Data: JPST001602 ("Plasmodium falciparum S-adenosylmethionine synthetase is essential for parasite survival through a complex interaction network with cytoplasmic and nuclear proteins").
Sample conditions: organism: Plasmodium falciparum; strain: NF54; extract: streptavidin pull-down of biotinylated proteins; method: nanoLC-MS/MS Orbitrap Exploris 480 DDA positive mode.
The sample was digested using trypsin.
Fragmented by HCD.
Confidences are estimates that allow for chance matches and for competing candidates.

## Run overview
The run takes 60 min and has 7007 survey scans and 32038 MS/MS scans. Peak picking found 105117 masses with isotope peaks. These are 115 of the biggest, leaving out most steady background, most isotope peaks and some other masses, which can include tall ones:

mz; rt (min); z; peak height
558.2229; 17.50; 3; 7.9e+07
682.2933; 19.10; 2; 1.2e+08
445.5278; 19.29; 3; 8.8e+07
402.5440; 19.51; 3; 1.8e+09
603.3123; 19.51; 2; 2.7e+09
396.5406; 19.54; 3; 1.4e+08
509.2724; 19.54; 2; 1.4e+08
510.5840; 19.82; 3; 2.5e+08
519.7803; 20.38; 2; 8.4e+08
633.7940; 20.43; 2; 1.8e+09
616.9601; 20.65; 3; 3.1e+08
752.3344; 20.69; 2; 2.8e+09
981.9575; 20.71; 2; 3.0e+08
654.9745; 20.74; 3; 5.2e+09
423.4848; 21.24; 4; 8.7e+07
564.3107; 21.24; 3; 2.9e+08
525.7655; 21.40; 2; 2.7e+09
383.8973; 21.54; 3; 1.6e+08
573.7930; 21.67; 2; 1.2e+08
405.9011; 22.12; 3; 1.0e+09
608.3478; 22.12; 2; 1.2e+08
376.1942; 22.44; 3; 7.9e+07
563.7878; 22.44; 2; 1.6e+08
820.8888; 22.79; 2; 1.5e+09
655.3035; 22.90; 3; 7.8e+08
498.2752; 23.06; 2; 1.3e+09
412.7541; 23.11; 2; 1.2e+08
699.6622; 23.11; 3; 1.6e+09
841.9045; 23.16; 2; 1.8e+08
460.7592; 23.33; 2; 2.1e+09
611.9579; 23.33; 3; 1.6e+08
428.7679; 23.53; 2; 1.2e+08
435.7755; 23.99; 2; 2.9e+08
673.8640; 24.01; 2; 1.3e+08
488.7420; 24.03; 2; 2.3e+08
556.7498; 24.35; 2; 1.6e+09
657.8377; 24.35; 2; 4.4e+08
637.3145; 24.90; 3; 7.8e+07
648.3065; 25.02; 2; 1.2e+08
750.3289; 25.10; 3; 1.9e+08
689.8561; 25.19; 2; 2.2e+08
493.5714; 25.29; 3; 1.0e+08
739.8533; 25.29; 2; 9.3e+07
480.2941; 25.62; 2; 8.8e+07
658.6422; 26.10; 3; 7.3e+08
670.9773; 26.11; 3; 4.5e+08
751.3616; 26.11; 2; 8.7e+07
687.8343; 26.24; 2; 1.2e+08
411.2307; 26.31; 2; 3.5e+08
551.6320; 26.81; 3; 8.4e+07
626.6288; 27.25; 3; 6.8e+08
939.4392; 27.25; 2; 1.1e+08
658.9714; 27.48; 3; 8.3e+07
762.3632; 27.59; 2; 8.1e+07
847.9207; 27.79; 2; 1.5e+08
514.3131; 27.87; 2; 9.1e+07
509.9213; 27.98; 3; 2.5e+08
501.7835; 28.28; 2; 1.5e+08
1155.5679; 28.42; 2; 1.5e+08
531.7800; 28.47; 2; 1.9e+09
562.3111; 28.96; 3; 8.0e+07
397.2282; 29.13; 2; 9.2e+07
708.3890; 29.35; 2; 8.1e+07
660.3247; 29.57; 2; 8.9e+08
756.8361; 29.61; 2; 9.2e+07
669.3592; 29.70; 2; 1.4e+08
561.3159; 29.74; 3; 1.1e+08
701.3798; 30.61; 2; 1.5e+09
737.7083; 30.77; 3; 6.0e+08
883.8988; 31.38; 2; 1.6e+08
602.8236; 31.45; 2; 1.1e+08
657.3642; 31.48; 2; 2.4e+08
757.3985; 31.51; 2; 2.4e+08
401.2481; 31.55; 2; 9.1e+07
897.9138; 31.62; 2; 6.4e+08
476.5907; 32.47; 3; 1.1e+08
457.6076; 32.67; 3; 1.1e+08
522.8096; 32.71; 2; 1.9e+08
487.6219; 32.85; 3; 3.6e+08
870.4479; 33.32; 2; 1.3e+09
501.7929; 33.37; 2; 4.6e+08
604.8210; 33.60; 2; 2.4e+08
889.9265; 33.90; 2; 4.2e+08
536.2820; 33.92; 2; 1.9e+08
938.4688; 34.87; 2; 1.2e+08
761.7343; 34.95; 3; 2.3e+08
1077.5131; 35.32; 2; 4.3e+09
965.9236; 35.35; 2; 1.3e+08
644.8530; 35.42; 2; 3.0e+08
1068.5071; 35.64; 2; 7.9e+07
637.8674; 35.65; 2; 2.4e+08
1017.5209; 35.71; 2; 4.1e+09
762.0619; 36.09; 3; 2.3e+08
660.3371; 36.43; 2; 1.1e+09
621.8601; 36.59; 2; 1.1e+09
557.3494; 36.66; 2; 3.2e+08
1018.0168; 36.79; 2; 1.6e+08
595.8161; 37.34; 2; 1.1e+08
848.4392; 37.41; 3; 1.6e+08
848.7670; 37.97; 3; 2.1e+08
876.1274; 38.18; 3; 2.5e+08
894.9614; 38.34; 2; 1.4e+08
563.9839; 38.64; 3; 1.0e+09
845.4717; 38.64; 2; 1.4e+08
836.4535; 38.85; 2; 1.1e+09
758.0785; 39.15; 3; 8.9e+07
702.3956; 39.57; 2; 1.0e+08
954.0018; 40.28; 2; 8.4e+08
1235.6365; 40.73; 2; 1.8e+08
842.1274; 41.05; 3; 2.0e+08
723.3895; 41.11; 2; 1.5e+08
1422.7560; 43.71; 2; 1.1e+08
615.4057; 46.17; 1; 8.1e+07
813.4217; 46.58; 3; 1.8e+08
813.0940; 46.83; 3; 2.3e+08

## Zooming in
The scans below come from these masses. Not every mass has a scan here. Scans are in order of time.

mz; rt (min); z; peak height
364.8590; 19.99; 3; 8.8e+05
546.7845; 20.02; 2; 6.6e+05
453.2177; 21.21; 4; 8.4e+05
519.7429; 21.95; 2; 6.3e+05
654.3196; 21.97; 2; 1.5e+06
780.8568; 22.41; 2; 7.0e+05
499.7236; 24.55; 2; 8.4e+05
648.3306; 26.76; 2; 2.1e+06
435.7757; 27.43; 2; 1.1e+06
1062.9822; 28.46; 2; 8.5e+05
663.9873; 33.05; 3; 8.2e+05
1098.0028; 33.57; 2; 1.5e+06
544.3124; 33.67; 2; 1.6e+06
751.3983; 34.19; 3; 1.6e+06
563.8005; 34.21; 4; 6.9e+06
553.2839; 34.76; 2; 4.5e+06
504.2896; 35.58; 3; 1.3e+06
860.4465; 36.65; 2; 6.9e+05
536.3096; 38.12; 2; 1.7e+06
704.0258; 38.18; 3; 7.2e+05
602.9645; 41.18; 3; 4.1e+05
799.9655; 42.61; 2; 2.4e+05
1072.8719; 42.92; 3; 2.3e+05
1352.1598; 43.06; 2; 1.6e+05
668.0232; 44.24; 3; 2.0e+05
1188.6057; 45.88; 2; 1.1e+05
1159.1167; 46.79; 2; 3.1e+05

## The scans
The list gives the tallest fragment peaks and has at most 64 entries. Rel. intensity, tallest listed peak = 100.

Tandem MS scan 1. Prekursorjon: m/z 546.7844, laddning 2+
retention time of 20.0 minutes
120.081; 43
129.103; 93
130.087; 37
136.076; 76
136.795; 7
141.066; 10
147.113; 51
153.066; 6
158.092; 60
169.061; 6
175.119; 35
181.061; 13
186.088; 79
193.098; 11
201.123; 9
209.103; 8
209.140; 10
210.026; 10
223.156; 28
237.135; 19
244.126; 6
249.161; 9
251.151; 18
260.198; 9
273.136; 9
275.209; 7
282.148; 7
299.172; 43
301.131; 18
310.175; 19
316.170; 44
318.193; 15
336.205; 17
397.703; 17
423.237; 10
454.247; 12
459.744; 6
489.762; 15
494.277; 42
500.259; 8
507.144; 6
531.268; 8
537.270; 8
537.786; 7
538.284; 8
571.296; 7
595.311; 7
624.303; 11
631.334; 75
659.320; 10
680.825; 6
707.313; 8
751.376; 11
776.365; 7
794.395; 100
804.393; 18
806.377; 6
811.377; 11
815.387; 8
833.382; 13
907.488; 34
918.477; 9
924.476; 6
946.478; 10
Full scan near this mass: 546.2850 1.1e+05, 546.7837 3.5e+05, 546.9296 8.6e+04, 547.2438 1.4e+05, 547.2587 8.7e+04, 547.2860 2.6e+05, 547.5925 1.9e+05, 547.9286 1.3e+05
Match: NAIYHATFR, 99%
Explained peaks: 120.081 is immonium F, 136.076 is immonium Y, 158.092 is a2, 169.061 is b2-NH3, 175.119 is y1, 186.088 is b2, 209.103 is int HA, 273.136 is int YH-CO, 282.148 is b3-NH3, 299.172 is b3, 301.131 is int YH, 316.170 is y5++, 397.703 is y6++, 423.237 is y3, 454.247 is y7++, 489.762 is y8++, 494.277 is y4, 537.786 is precursor-H2O++, 538.284 is precursor-H2O++ M+1, 631.334 is y5, 794.395 is y6, 907.488 is y7

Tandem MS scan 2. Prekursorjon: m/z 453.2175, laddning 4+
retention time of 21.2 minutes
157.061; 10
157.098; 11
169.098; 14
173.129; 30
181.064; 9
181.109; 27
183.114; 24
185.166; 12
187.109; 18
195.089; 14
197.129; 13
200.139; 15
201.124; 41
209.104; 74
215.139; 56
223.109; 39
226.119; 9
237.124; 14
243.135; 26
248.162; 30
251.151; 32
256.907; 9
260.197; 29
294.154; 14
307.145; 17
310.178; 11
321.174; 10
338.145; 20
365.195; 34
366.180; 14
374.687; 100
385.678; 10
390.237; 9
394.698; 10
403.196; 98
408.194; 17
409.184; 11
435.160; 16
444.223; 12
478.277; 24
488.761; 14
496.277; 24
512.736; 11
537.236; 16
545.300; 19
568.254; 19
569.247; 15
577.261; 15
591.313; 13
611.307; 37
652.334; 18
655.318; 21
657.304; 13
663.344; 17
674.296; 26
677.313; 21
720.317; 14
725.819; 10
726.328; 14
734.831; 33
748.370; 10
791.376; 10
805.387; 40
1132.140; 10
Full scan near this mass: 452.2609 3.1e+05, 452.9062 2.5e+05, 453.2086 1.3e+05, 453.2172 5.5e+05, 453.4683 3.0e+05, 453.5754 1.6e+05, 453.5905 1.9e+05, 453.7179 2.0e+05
Match: LEVDSLENHVHETC(cam)K, 99%
Explained peaks: 215.139 is a2, 243.135 is b2, 307.145 is y2, 408.194 is y3, 512.736 is y8++, 537.236 is y4, 568.254 is y9-H2O++, 577.261 is y9++, 674.296 is y5, 677.313 is y11++, 725.819 is y12-H2O++, 734.831 is y12++

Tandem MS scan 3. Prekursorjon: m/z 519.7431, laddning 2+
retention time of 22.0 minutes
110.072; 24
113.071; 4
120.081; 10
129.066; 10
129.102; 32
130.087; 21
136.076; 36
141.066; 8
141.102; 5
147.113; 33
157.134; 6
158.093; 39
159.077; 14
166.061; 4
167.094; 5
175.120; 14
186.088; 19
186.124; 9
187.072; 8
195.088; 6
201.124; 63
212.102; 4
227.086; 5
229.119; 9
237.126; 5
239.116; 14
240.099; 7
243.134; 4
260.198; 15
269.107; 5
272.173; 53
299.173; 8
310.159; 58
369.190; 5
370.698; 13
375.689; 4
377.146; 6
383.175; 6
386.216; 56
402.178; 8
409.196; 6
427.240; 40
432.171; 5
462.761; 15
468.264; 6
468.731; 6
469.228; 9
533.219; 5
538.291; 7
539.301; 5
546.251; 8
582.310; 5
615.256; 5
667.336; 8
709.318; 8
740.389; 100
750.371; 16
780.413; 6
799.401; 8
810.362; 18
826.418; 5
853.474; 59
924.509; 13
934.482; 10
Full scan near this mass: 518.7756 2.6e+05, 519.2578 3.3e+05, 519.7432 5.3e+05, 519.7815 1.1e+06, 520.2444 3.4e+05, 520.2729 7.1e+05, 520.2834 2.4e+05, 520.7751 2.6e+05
Match: DLTYHMMK, 99%
Explained peaks: 110.072 is immonium H, 129.102 is y1-H2O, 130.087 is y1-NH3, 136.076 is immonium Y, 147.113 is y1, 201.124 is a2, 229.119 is b2, 402.178 is int TYH, 409.196 is y3, 432.171 is int YHM, 533.219 is int TYHM, 546.251 is y4, 709.318 is y5, 810.362 is y6

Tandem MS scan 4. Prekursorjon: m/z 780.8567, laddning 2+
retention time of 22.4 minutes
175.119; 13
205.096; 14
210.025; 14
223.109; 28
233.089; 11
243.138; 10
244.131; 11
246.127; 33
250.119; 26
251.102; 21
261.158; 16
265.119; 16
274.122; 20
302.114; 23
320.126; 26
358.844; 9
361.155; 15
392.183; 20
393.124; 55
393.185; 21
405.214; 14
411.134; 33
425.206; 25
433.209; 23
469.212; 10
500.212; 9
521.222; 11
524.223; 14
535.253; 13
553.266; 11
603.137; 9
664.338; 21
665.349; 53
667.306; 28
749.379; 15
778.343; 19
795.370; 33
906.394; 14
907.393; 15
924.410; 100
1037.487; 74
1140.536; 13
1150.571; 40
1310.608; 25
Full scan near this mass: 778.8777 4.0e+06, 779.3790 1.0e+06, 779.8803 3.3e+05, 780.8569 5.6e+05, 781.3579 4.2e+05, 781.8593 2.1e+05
Match: YSC(cam)LIEQNQYDK, 99%
Explained peaks: 223.109 is a2, 233.089 is b2-H2O, 244.131 is y2-H2O, 246.127 is int C(cam)L-CO, 251.102 is b2, 274.122 is int C(cam)L, 361.155 is int SC(cam)L, 393.124 is b3-H2O, 411.134 is b3, 425.206 is y3, 500.212 is int EQNQ, 524.223 is b4, 535.253 is y4-H2O, 553.266 is y4, 667.306 is y5, 778.343 is y6-NH3, 795.370 is y6, 906.394 is y7-H2O, 907.393 is y7-NH3, 924.410 is y7, 1037.487 is y8, 1150.571 is y9, 1310.608 is y10

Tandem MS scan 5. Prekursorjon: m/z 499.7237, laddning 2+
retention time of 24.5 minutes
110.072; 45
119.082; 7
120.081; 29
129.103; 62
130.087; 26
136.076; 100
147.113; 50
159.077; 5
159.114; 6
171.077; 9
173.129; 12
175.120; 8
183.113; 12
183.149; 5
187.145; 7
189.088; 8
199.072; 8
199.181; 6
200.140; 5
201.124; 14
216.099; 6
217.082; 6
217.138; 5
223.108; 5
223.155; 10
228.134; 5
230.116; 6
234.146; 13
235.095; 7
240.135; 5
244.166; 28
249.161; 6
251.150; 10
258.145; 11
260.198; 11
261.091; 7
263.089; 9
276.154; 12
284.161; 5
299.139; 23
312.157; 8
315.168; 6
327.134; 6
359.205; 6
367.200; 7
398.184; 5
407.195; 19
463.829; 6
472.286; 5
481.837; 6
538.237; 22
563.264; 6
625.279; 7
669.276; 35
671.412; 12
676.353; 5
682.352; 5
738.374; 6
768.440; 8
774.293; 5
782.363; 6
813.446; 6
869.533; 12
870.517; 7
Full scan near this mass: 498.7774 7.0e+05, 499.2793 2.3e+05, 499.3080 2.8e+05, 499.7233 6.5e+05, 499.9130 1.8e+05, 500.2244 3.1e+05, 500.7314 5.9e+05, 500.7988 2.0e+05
Match: ESIMMMEK, 99%
Explained peaks: 129.103 is y1-H2O, 130.087 is y1-NH3, 147.113 is y1, 189.088 is a2, 199.072 is b2-H2O, 217.082 is b2, 258.145 is y2-H2O, 276.154 is y2, 312.157 is b3-H2O, 407.195 is y3, 538.237 is y4, 669.276 is y5, 782.363 is y6

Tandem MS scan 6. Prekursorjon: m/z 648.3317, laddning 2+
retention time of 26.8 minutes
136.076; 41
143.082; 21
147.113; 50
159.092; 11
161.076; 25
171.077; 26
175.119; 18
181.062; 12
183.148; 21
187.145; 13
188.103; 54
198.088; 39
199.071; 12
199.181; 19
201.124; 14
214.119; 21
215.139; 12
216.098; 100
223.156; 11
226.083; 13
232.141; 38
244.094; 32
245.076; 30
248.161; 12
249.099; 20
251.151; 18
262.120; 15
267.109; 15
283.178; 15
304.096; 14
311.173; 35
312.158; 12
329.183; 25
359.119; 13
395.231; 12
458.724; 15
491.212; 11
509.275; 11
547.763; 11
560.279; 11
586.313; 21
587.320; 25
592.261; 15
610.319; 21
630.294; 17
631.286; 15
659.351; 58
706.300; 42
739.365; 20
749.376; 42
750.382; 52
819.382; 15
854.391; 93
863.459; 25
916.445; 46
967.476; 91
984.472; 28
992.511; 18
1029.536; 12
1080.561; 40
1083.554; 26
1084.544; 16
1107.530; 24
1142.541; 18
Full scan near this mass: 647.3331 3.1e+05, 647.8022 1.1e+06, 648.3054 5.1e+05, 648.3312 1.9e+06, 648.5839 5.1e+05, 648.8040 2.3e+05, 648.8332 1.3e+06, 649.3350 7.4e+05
Match: NTLIDETNFTK, 99%
Explained peaks: 147.113 is y1, 188.103 is a2, 198.088 is b2-H2O, 199.071 is b2-NH3, 216.098 is b2, 248.161 is y2, 311.173 is b3-H2O, 312.158 is b3-NH3, 329.183 is b3, 395.231 is y3, 509.275 is y4, 610.319 is y5, 739.365 is y6, 854.391 is y7, 967.476 is y8, 1080.561 is y9

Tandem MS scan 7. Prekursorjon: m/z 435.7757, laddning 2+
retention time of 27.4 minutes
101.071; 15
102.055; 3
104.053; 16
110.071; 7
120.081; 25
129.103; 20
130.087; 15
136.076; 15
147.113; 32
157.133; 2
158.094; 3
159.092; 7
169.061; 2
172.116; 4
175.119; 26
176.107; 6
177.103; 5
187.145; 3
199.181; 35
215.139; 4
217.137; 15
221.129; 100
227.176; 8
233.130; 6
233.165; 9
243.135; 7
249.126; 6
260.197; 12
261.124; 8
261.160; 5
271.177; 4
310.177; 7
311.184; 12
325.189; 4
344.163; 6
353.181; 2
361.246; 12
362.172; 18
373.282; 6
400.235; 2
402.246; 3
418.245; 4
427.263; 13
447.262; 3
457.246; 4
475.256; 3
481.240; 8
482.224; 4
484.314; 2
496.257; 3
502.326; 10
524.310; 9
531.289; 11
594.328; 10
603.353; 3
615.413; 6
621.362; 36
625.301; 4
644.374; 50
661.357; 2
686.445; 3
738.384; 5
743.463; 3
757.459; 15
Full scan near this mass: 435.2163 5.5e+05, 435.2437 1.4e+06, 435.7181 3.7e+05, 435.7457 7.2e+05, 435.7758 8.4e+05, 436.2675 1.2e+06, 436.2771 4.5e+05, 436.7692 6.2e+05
Match: ILLENLR, 60% / IILENLR, 20%
Leucine and isoleucine cannot be told apart here.
Explained peaks, taking the likeliest candidate: 102.055 is immonium E, 158.094 is y1-NH3, 175.119 is y1, 199.181 is a2, 227.176 is b2, 271.177 is y2-NH3, 402.246 is y3, 427.263 is precursor-NH3++, 531.289 is y4, 644.374 is y5, 757.459 is y6
Likely co-fragmented peptide: QGALELIK [z=2] - 147.113 is y1, 260.197 is y2, 373.282 is y3, 502.326 is y4, 615.413 is y5, 686.445 is y6, 743.463 is y7

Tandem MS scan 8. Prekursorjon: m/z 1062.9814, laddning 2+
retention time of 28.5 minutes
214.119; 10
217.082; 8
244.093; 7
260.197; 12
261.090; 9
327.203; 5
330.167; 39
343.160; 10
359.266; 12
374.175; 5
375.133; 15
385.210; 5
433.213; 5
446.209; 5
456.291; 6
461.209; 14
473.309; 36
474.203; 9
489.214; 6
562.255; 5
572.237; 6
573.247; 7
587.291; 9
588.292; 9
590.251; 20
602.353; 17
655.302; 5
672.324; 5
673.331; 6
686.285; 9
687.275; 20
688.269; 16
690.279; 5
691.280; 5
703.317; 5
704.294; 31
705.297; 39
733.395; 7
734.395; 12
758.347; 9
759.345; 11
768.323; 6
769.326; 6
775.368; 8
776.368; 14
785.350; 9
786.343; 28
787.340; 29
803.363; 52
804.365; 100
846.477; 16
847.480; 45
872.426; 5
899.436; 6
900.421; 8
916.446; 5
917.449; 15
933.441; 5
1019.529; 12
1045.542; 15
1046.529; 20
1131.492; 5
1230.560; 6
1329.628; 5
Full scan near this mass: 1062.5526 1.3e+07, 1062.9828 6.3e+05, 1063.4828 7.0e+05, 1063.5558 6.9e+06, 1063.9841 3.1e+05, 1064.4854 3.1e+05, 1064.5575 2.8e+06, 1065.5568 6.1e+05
Match: NPGNSYYVVDSVYNNEYK, 60%
Explained peaks: 1131.492 is y9, 1230.560 is y10, 1329.628 is y11

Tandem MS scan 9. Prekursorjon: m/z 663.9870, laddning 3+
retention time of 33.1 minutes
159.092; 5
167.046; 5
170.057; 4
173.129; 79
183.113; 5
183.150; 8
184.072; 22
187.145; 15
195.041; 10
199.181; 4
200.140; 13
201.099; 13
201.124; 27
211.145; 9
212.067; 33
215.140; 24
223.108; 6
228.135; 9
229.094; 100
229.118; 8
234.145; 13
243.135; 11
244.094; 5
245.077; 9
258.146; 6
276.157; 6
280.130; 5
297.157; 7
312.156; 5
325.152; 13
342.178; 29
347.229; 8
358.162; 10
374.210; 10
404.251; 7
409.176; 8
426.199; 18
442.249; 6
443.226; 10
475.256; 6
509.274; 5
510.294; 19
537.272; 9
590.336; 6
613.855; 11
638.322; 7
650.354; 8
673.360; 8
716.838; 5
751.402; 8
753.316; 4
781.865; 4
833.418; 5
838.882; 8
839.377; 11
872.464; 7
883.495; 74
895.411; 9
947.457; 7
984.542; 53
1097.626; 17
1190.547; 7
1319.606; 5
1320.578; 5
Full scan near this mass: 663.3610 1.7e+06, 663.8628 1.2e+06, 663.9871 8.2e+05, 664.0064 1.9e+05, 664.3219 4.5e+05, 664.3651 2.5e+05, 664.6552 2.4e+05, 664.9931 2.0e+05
Match: SLLDELENENNEWKEK, 99%
Explained peaks: 159.092 is immonium W, 173.129 is a2, 183.113 is b2-H2O, 201.124 is b2, 258.146 is y2-H2O, 276.157 is y2, 358.162 is int LDE, 404.251 is y3, 590.336 is y4, 716.838 is y11++, 833.418 is y6, 838.882 is y13++, 839.377 is y13++ M+1, 895.411 is y14++, 947.457 is y7, 1190.547 is y9, 1319.606 is y10
Likely co-fragmented peptide: NNITPLYYLSK [z=2] - 229.094 is b2, 234.145 is y2, 342.178 is b3, 347.229 is y3, 443.226 is b4, 510.294 is y4, 673.360 is y5, 883.495 is y7, 984.542 is y8, 1097.626 is y9

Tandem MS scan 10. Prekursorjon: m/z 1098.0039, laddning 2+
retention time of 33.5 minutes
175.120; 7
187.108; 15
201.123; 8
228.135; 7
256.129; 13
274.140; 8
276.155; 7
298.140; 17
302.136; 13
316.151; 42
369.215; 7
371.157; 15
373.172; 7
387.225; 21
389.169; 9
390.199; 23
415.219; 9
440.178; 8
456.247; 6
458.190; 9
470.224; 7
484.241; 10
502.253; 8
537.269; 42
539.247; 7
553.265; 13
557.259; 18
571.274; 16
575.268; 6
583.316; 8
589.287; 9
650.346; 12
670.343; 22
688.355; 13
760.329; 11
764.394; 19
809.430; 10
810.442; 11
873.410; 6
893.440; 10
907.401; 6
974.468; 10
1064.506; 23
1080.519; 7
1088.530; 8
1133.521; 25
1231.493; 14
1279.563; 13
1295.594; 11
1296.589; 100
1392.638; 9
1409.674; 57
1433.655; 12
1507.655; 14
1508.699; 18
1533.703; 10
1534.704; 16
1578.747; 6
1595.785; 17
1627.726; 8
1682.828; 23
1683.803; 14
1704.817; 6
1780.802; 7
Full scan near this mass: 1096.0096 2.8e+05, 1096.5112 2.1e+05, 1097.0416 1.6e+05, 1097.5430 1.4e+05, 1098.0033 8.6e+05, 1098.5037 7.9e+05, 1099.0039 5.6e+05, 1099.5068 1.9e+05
Match: ISDVSSVIYS(ph)GNENIFNEK, 99%
Explained peaks: 187.108 is int VS, 201.123 is b2, 228.135 is int NI, 256.129 is int VSS-H2O, 274.140 is int VSS, 276.155 is y2, 298.140 is b3-H2O, 302.136 is int SDV, 316.151 is b3, 373.172 is y3-NH3, 387.225 is a4, 389.169 is int SDVS, 390.199 is y3, 415.219 is b4, 484.241 is b5-H2O, 502.253 is b5, 537.269 is y4, 571.274 is b6-H2O, 589.287 is b6, 650.346 is y5, 670.343 is b7-H2O, 688.355 is b7, 764.394 is y6, 893.440 is y7, 1064.506 is y9, 1133.521 is y10-H3PO4, 1231.493 is y10, 1296.589 is y11-H3PO4, 1409.674 is y12-H3PO4, 1507.655 is y12, 1595.785 is y14-H3PO4, 1682.828 is y15-H3PO4, 1780.802 is y15

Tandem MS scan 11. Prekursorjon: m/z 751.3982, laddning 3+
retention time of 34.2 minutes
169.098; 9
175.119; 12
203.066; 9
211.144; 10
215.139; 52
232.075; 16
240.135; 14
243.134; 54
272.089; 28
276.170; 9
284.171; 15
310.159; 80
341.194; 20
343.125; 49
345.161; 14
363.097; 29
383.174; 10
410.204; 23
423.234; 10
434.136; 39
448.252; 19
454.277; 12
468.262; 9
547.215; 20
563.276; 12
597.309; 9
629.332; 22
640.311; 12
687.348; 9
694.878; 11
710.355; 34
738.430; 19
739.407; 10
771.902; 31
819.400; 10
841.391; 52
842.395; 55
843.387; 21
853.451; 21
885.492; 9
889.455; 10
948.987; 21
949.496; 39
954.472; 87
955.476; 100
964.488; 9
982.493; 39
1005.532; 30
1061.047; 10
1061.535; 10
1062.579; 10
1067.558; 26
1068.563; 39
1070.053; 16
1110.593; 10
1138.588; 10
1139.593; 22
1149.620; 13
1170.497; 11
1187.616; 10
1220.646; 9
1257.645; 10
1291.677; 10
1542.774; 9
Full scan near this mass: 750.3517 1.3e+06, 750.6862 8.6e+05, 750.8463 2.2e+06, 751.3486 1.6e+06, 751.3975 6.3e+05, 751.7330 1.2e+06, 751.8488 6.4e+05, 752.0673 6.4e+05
Match: IELK(bio)GIDFKEDGNILGHK, 90%
Explained peaks: 215.139 is a2, 243.134 is b2, 284.171 is y2, 341.194 is y3, 454.277 is y4, 563.276 is b8-NH3++, 597.309 is int ELK(bio), 629.332 is y11++, 640.311 is int K(bio)GID, 738.430 is y7, 771.902 is y14++, 853.451 is y8, 948.987 is y15++, 949.496 is y15++ M+1, 964.488 is y9-H2O, 982.493 is y9, 1005.532 is y16++, 1061.047 is y17-H2O++, 1061.535 is y17-NH3++, 1070.053 is y17++, 1110.593 is y10, 1257.645 is y11, 1542.774 is y14

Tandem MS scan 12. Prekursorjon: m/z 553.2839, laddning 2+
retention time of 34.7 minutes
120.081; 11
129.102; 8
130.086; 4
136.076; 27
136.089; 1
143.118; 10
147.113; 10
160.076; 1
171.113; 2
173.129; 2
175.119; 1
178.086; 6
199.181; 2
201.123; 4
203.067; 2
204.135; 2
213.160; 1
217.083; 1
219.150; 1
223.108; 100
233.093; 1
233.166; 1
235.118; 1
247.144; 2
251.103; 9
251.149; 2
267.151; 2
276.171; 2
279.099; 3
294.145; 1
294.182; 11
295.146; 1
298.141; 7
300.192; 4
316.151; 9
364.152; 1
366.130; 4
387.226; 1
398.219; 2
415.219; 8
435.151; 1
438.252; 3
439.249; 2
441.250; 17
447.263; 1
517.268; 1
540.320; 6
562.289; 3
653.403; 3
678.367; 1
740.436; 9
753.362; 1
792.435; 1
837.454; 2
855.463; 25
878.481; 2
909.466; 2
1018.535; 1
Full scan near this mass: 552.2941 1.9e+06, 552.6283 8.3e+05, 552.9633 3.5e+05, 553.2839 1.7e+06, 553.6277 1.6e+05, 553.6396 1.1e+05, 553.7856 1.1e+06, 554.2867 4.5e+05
Match: SYDSLVFFK, 99%
Explained peaks: 120.081 is immonium F, 129.102 is y1-H2O, 130.086 is y1-NH3, 136.076 is immonium Y, 147.113 is y1, 173.129 is int SL-CO, 201.123 is int SL, 203.067 is int DS, 213.160 is int LV, 219.150 is int VF-CO, 223.108 is a2, 233.093 is b2-H2O, 247.144 is int VF, 251.103 is b2, 267.151 is int FF-CO, 276.171 is y2-H2O, 279.099 is int YD, 294.182 is y2, 295.146 is int FF, 298.141 is int DSL-H2O, 300.192 is int SLV, 316.151 is int DSL, 366.130 is b3, 415.219 is int DSLV, 435.151 is b4-H2O, 441.250 is y3, 447.263 is int SLVF, 540.320 is y4, 653.403 is y5, 740.436 is y6, 837.454 is y7-H2O, 855.463 is y7, 1018.535 is y8

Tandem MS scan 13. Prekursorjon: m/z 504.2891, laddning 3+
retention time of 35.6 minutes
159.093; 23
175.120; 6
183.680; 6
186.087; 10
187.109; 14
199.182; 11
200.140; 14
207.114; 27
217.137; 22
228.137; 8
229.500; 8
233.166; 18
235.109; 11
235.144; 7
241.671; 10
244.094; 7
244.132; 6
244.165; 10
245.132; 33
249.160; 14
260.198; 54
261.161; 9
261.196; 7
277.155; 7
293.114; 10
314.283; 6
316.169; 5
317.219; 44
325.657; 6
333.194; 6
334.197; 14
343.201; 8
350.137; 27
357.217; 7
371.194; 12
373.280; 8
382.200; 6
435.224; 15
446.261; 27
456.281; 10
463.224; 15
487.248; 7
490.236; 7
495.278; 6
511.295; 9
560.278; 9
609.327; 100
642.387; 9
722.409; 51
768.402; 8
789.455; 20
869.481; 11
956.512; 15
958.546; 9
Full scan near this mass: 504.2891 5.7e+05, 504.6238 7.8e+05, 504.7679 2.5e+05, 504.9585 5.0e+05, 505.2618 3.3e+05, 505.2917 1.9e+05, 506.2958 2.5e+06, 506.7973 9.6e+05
Match: IKDVVSFIYEGIK, 99%
Explained peaks: 187.109 is int VS, 207.114 is int SF-CO, 233.166 is int FI-CO, 235.109 is int SF, 244.132 is int KD, 249.160 is int IY-CO, 260.198 is y2, 261.161 is int FI, 277.155 is int IY, 293.114 is int YE, 317.219 is y3, 343.201 is int KDV, 350.137 is int YEG, 357.217 is b3, 446.261 is y4, 456.281 is b4, 463.224 is int IYEG, 609.327 is y5, 642.387 is b6, 722.409 is y6, 789.455 is b7, 869.481 is y7, 956.512 is y8

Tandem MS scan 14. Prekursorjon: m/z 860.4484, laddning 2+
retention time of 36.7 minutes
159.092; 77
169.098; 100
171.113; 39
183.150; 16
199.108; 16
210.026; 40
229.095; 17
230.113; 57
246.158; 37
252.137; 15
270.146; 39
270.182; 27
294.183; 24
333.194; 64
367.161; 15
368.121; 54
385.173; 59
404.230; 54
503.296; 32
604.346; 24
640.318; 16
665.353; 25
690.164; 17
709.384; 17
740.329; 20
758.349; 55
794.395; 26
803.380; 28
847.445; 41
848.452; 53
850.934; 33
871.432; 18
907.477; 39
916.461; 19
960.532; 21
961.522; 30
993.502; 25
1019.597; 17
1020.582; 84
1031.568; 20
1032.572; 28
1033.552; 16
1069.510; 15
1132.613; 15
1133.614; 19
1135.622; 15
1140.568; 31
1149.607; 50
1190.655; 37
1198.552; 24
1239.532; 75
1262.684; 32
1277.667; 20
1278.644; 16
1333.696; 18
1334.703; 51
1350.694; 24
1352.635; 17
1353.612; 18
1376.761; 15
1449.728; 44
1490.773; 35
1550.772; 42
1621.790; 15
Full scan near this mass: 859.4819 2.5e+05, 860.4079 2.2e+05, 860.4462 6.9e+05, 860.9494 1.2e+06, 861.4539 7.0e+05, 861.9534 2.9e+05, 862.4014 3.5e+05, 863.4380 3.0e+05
Match: TQNNLEILELEEFK, 90%
Explained peaks: 230.113 is b2, 294.183 is y2, 665.353 is y5, 794.395 is y6, 907.477 is y7, 1149.607 is y9, 1262.684 is y10, 1490.773 is y12

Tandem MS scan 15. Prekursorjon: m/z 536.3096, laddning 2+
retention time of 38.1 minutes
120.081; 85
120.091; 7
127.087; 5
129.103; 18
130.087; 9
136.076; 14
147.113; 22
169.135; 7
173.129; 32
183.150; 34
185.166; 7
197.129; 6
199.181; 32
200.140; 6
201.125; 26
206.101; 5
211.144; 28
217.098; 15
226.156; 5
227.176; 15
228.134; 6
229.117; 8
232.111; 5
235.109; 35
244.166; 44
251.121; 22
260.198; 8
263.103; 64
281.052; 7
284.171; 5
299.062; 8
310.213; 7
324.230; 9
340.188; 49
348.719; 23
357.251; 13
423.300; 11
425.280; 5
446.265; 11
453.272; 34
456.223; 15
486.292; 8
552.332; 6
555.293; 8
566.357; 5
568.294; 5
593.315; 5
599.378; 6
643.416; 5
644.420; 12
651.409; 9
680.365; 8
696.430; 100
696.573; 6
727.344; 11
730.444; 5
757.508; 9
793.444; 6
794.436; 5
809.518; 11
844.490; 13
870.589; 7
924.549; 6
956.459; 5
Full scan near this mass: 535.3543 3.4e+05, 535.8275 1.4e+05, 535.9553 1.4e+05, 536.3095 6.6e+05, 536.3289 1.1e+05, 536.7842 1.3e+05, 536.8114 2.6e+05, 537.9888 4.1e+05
Match: FDIPIELPK, 99%
Explained peaks: 120.081 is immonium F, 129.103 is y1-H2O, 130.087 is y1-NH3, 147.113 is y1, 183.150 is int IP-CO, 201.125 is int DI-CO, 211.144 is int IP, 226.156 is y2-H2O, 229.117 is int DI, 235.109 is a2, 244.166 is y2, 263.103 is b2, 324.230 is int IPI, 340.188 is int PIE, 348.719 is y6++, 357.251 is y3, 453.272 is int IPIE, 486.292 is y4, 599.378 is y5, 696.430 is y6, 809.518 is y7, 924.549 is y8

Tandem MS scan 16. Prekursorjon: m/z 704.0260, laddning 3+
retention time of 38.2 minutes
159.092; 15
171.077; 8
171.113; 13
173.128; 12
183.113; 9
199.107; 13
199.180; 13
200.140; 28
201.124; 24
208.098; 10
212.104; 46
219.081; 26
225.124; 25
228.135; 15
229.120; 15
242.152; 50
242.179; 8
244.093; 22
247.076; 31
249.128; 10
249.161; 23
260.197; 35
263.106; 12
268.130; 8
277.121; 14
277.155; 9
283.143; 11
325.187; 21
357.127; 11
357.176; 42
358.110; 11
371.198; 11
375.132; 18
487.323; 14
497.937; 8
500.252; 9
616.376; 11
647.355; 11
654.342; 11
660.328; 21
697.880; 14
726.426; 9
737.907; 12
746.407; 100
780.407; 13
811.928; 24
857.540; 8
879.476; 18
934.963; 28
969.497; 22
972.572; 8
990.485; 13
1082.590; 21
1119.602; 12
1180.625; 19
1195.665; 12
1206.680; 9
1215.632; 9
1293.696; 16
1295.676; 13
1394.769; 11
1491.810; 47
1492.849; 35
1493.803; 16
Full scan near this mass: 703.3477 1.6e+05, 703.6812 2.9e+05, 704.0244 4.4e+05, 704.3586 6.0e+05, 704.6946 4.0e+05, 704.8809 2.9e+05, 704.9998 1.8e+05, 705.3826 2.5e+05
Match: LQDMMPTSSFDKIENILK, 99%
Explained peaks: 171.113 is int PT-CO, 199.107 is int PT, 200.140 is int NI-CO, 219.081 is int DM-CO, 225.124 is b2-NH3, 228.135 is int NI, 242.152 is b2, 244.093 is int QD, 247.076 is int DM, 260.197 is y2, 357.176 is b3, 375.132 is int QDM, 487.323 is y4, 616.376 is y5, 647.355 is y11++, 697.880 is y12++, 746.407 is y13++, 811.928 is y14++, 857.540 is y7, 934.963 is y16++, 972.572 is y8, 990.485 is y17-NH3++, 1206.680 is y10, 1293.696 is y11, 1394.769 is y12, 1491.810 is y13

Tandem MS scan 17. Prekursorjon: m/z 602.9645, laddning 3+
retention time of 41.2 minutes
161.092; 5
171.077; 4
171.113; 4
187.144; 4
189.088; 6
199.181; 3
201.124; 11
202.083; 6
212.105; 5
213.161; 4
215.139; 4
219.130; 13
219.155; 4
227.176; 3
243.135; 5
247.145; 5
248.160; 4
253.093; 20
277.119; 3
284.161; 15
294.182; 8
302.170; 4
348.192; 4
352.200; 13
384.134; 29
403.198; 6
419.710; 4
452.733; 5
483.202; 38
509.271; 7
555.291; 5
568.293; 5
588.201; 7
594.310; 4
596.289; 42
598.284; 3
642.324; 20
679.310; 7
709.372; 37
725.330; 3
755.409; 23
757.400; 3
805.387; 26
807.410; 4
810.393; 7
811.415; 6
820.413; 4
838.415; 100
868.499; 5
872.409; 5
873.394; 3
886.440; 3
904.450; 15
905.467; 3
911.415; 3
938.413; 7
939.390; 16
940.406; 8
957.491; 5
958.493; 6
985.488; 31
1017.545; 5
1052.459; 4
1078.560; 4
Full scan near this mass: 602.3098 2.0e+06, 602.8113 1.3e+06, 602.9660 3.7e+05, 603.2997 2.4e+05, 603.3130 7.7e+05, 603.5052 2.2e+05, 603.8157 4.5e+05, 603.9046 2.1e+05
Match: TLHPN(deam)DMEILSNFFK, 95%
Explained peaks: 187.144 is a2, 215.139 is b2, 294.182 is y2, 352.200 is b3, 555.291 is y4, 642.324 is y5, 679.310 is b6, 755.409 is y6, 868.499 is y7, 939.390 is b8, 1052.459 is b9

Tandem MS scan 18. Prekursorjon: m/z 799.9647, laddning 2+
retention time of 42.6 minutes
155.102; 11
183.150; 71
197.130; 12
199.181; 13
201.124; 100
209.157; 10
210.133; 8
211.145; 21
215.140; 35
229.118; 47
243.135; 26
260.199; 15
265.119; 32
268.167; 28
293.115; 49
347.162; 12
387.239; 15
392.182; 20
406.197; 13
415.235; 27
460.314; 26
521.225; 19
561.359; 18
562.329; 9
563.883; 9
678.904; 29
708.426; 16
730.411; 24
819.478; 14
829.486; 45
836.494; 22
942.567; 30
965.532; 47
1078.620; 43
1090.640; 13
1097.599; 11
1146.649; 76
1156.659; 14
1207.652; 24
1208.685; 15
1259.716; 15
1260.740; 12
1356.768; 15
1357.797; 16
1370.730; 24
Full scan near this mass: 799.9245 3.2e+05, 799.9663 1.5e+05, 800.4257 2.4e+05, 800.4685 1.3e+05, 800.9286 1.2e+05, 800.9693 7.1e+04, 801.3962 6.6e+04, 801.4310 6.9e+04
Match: LEPLGFIVNNELIK, 99%
Explained peaks: 215.140 is a2, 243.135 is b2, 260.199 is y2, 268.167 is int PLG, 415.235 is y7++, 678.904 is y12++, 730.411 is y6, 829.486 is y7, 942.567 is y8, 965.532 is b9-H2O, 1097.599 is b10, 1146.649 is y10, 1259.716 is y11, 1356.768 is y12
Likely co-fragmented peptide: DIYELEQFTSIIK [z=2] - 229.118 is b2, 392.182 is b3, 460.314 is y4, 521.225 is b4, 561.359 is y5, 708.426 is y6, 836.494 is y7, 1078.620 is y9, 1207.652 is y10, 1370.730 is y11

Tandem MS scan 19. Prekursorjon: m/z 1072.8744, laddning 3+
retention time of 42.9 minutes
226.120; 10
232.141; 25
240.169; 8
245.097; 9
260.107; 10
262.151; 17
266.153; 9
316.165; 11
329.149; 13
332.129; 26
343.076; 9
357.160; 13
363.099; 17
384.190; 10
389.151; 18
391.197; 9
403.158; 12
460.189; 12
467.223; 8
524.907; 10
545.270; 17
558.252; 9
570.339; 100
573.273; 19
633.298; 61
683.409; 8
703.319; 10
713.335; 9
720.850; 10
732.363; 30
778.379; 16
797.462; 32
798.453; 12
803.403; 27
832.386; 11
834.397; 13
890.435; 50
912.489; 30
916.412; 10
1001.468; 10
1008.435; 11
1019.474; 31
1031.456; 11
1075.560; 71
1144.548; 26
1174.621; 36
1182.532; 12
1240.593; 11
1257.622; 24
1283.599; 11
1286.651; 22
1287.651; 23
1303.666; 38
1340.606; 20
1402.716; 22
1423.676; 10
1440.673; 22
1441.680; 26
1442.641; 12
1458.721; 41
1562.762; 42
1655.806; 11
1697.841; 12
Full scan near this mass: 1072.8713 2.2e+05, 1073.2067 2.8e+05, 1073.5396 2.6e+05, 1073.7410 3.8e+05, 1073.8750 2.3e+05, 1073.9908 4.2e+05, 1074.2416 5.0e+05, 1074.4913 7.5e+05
Match: SDC(cam)IVTAHFLLSNPVC(cam)VEVYDNLPQLGR, 99%
Explained peaks: 226.120 is int PQ, 232.141 is y2, 260.107 is int VC(cam), 357.160 is int PVC(cam), 363.099 is b3, 389.151 is int DC(cam)I, 570.339 is y5, 683.409 is y6, 720.850 is b13-H2O++, 778.379 is b14++, 797.462 is y7, 912.489 is y8, 1031.456 is b9, 1075.560 is y9, 1144.548 is b10, 1174.621 is y10, 1257.622 is b11, 1286.651 is y11-NH3, 1287.651 is y11-NH3 M+1, 1303.666 is y11, 1402.716 is y12, 1440.673 is b13-H2O, 1441.680 is b13-NH3, 1458.721 is b13, 1562.762 is y13

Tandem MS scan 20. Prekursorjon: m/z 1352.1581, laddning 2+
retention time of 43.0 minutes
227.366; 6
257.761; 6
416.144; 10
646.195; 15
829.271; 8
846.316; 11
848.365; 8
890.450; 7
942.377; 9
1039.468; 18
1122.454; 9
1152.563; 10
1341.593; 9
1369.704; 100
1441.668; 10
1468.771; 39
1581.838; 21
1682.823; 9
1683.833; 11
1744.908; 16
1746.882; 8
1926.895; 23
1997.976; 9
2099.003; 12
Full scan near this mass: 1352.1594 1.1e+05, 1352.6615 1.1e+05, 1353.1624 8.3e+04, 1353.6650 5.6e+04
Match: SINDADDDIYIVPTIQSSFYDIAK, 60%
Explained peaks: 829.271 is b8-NH3, 846.316 is b8, 942.377 is b9-NH3, 1122.454 is b10, 1369.704 is y12, 1468.771 is y13, 1581.838 is y14, 1744.908 is y15

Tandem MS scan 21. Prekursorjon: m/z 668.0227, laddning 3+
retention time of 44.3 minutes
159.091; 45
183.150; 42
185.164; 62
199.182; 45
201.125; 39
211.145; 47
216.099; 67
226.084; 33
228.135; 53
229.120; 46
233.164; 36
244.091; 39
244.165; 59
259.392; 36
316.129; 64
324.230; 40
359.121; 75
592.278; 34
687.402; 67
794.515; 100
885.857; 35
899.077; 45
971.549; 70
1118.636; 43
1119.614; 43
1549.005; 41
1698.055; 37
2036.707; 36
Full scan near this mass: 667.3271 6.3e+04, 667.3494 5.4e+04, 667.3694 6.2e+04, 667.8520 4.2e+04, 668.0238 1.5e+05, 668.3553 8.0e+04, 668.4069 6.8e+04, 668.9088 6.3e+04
Match: NEDILADLFGNISLDKPK, 90%
Explained peaks: 216.099 is a2, 226.084 is b2-H2O, 244.091 is b2, 244.165 is y2, 359.121 is b3, 687.402 is y6, 971.549 is y9, 1118.636 is y10

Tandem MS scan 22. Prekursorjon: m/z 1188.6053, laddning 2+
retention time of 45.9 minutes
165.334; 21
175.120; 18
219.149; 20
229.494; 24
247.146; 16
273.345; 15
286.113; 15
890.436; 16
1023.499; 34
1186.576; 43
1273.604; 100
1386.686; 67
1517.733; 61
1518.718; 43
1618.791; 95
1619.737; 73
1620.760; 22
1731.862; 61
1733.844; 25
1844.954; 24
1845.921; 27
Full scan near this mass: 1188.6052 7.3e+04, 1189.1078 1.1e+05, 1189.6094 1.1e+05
Match: FVGNNLLTMLSYSNEEYILR, 99%
Explained peaks: 175.120 is y1, 219.149 is a2, 247.146 is b2, 286.113 is int GNN, 1023.499 is y8, 1186.576 is y9, 1273.604 is y10, 1386.686 is y11, 1517.733 is y12, 1618.791 is y13, 1731.862 is y14, 1844.954 is y15

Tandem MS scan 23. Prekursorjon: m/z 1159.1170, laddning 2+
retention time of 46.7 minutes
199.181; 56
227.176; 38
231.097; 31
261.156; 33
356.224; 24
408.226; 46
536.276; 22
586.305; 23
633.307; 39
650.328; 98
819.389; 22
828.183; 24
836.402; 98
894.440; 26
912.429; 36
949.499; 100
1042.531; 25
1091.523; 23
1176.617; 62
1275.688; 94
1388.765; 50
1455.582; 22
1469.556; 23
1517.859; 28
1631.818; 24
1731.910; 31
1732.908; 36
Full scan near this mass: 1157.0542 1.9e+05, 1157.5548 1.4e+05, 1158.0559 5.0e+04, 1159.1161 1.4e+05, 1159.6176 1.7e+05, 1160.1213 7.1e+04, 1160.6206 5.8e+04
Match: LLETETNQIVNILWNQFNK, 99%
Explained peaks: 199.181 is a2, 227.176 is b2, 231.097 is int ET, 261.156 is y2, 356.224 is b3, 408.226 is y3, 536.276 is y4, 586.305 is b5, 633.307 is y5-NH3, 650.328 is y5, 819.389 is y6-NH3, 836.402 is y6, 912.429 is b8-NH3, 949.499 is y7, 1042.531 is b9, 1176.617 is y9, 1275.688 is y10, 1388.765 is y11, 1731.910 is y14, 1732.908 is y14 M+1

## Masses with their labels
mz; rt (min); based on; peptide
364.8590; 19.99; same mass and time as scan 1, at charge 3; NAIYHATFR
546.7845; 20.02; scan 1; NAIYHATFR
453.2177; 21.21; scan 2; LEVDSLENHVHETC(cam)K
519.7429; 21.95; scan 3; DLTYHMMK
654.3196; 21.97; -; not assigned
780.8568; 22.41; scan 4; YSC(cam)LIEQNQYDK
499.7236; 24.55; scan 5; ESIMMMEK
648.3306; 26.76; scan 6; NTLIDETNFTK
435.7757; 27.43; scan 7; ILLENLR (uncertain)
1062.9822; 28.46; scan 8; NPGNSYYVVDSVYNNEYK (uncertain)
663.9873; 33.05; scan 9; SLLDELENENNEWKEK
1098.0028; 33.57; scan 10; ISDVSSVIYS(ph)GNENIFNEK
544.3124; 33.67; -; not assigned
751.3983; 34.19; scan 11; IELK(bio)GIDFKEDGNILGHK
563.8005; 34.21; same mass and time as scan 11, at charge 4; IELK(bio)GIDFKEDGNILGHK
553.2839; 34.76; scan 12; SYDSLVFFK
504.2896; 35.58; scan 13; IKDVVSFIYEGIK
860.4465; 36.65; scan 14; TQNNLEILELEEFK
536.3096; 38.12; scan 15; FDIPIELPK
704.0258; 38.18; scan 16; LQDMMPTSSFDKIENILK
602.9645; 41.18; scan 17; TLHPN(deam)DMEILSNFFK
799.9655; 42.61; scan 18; LEPLGFIVNNELIK
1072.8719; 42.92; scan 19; SDC(cam)IVTAHFLLSNPVC(cam)VEVYDNLPQLGR
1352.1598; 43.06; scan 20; SINDADDDIYIVPTIQSSFYDIAK (uncertain)
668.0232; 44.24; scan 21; NEDILADLFGNISLDKPK
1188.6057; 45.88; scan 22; FVGNNLLTMLSYSNEEYILR
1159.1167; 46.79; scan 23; LLETETNQIVNILWNQFNK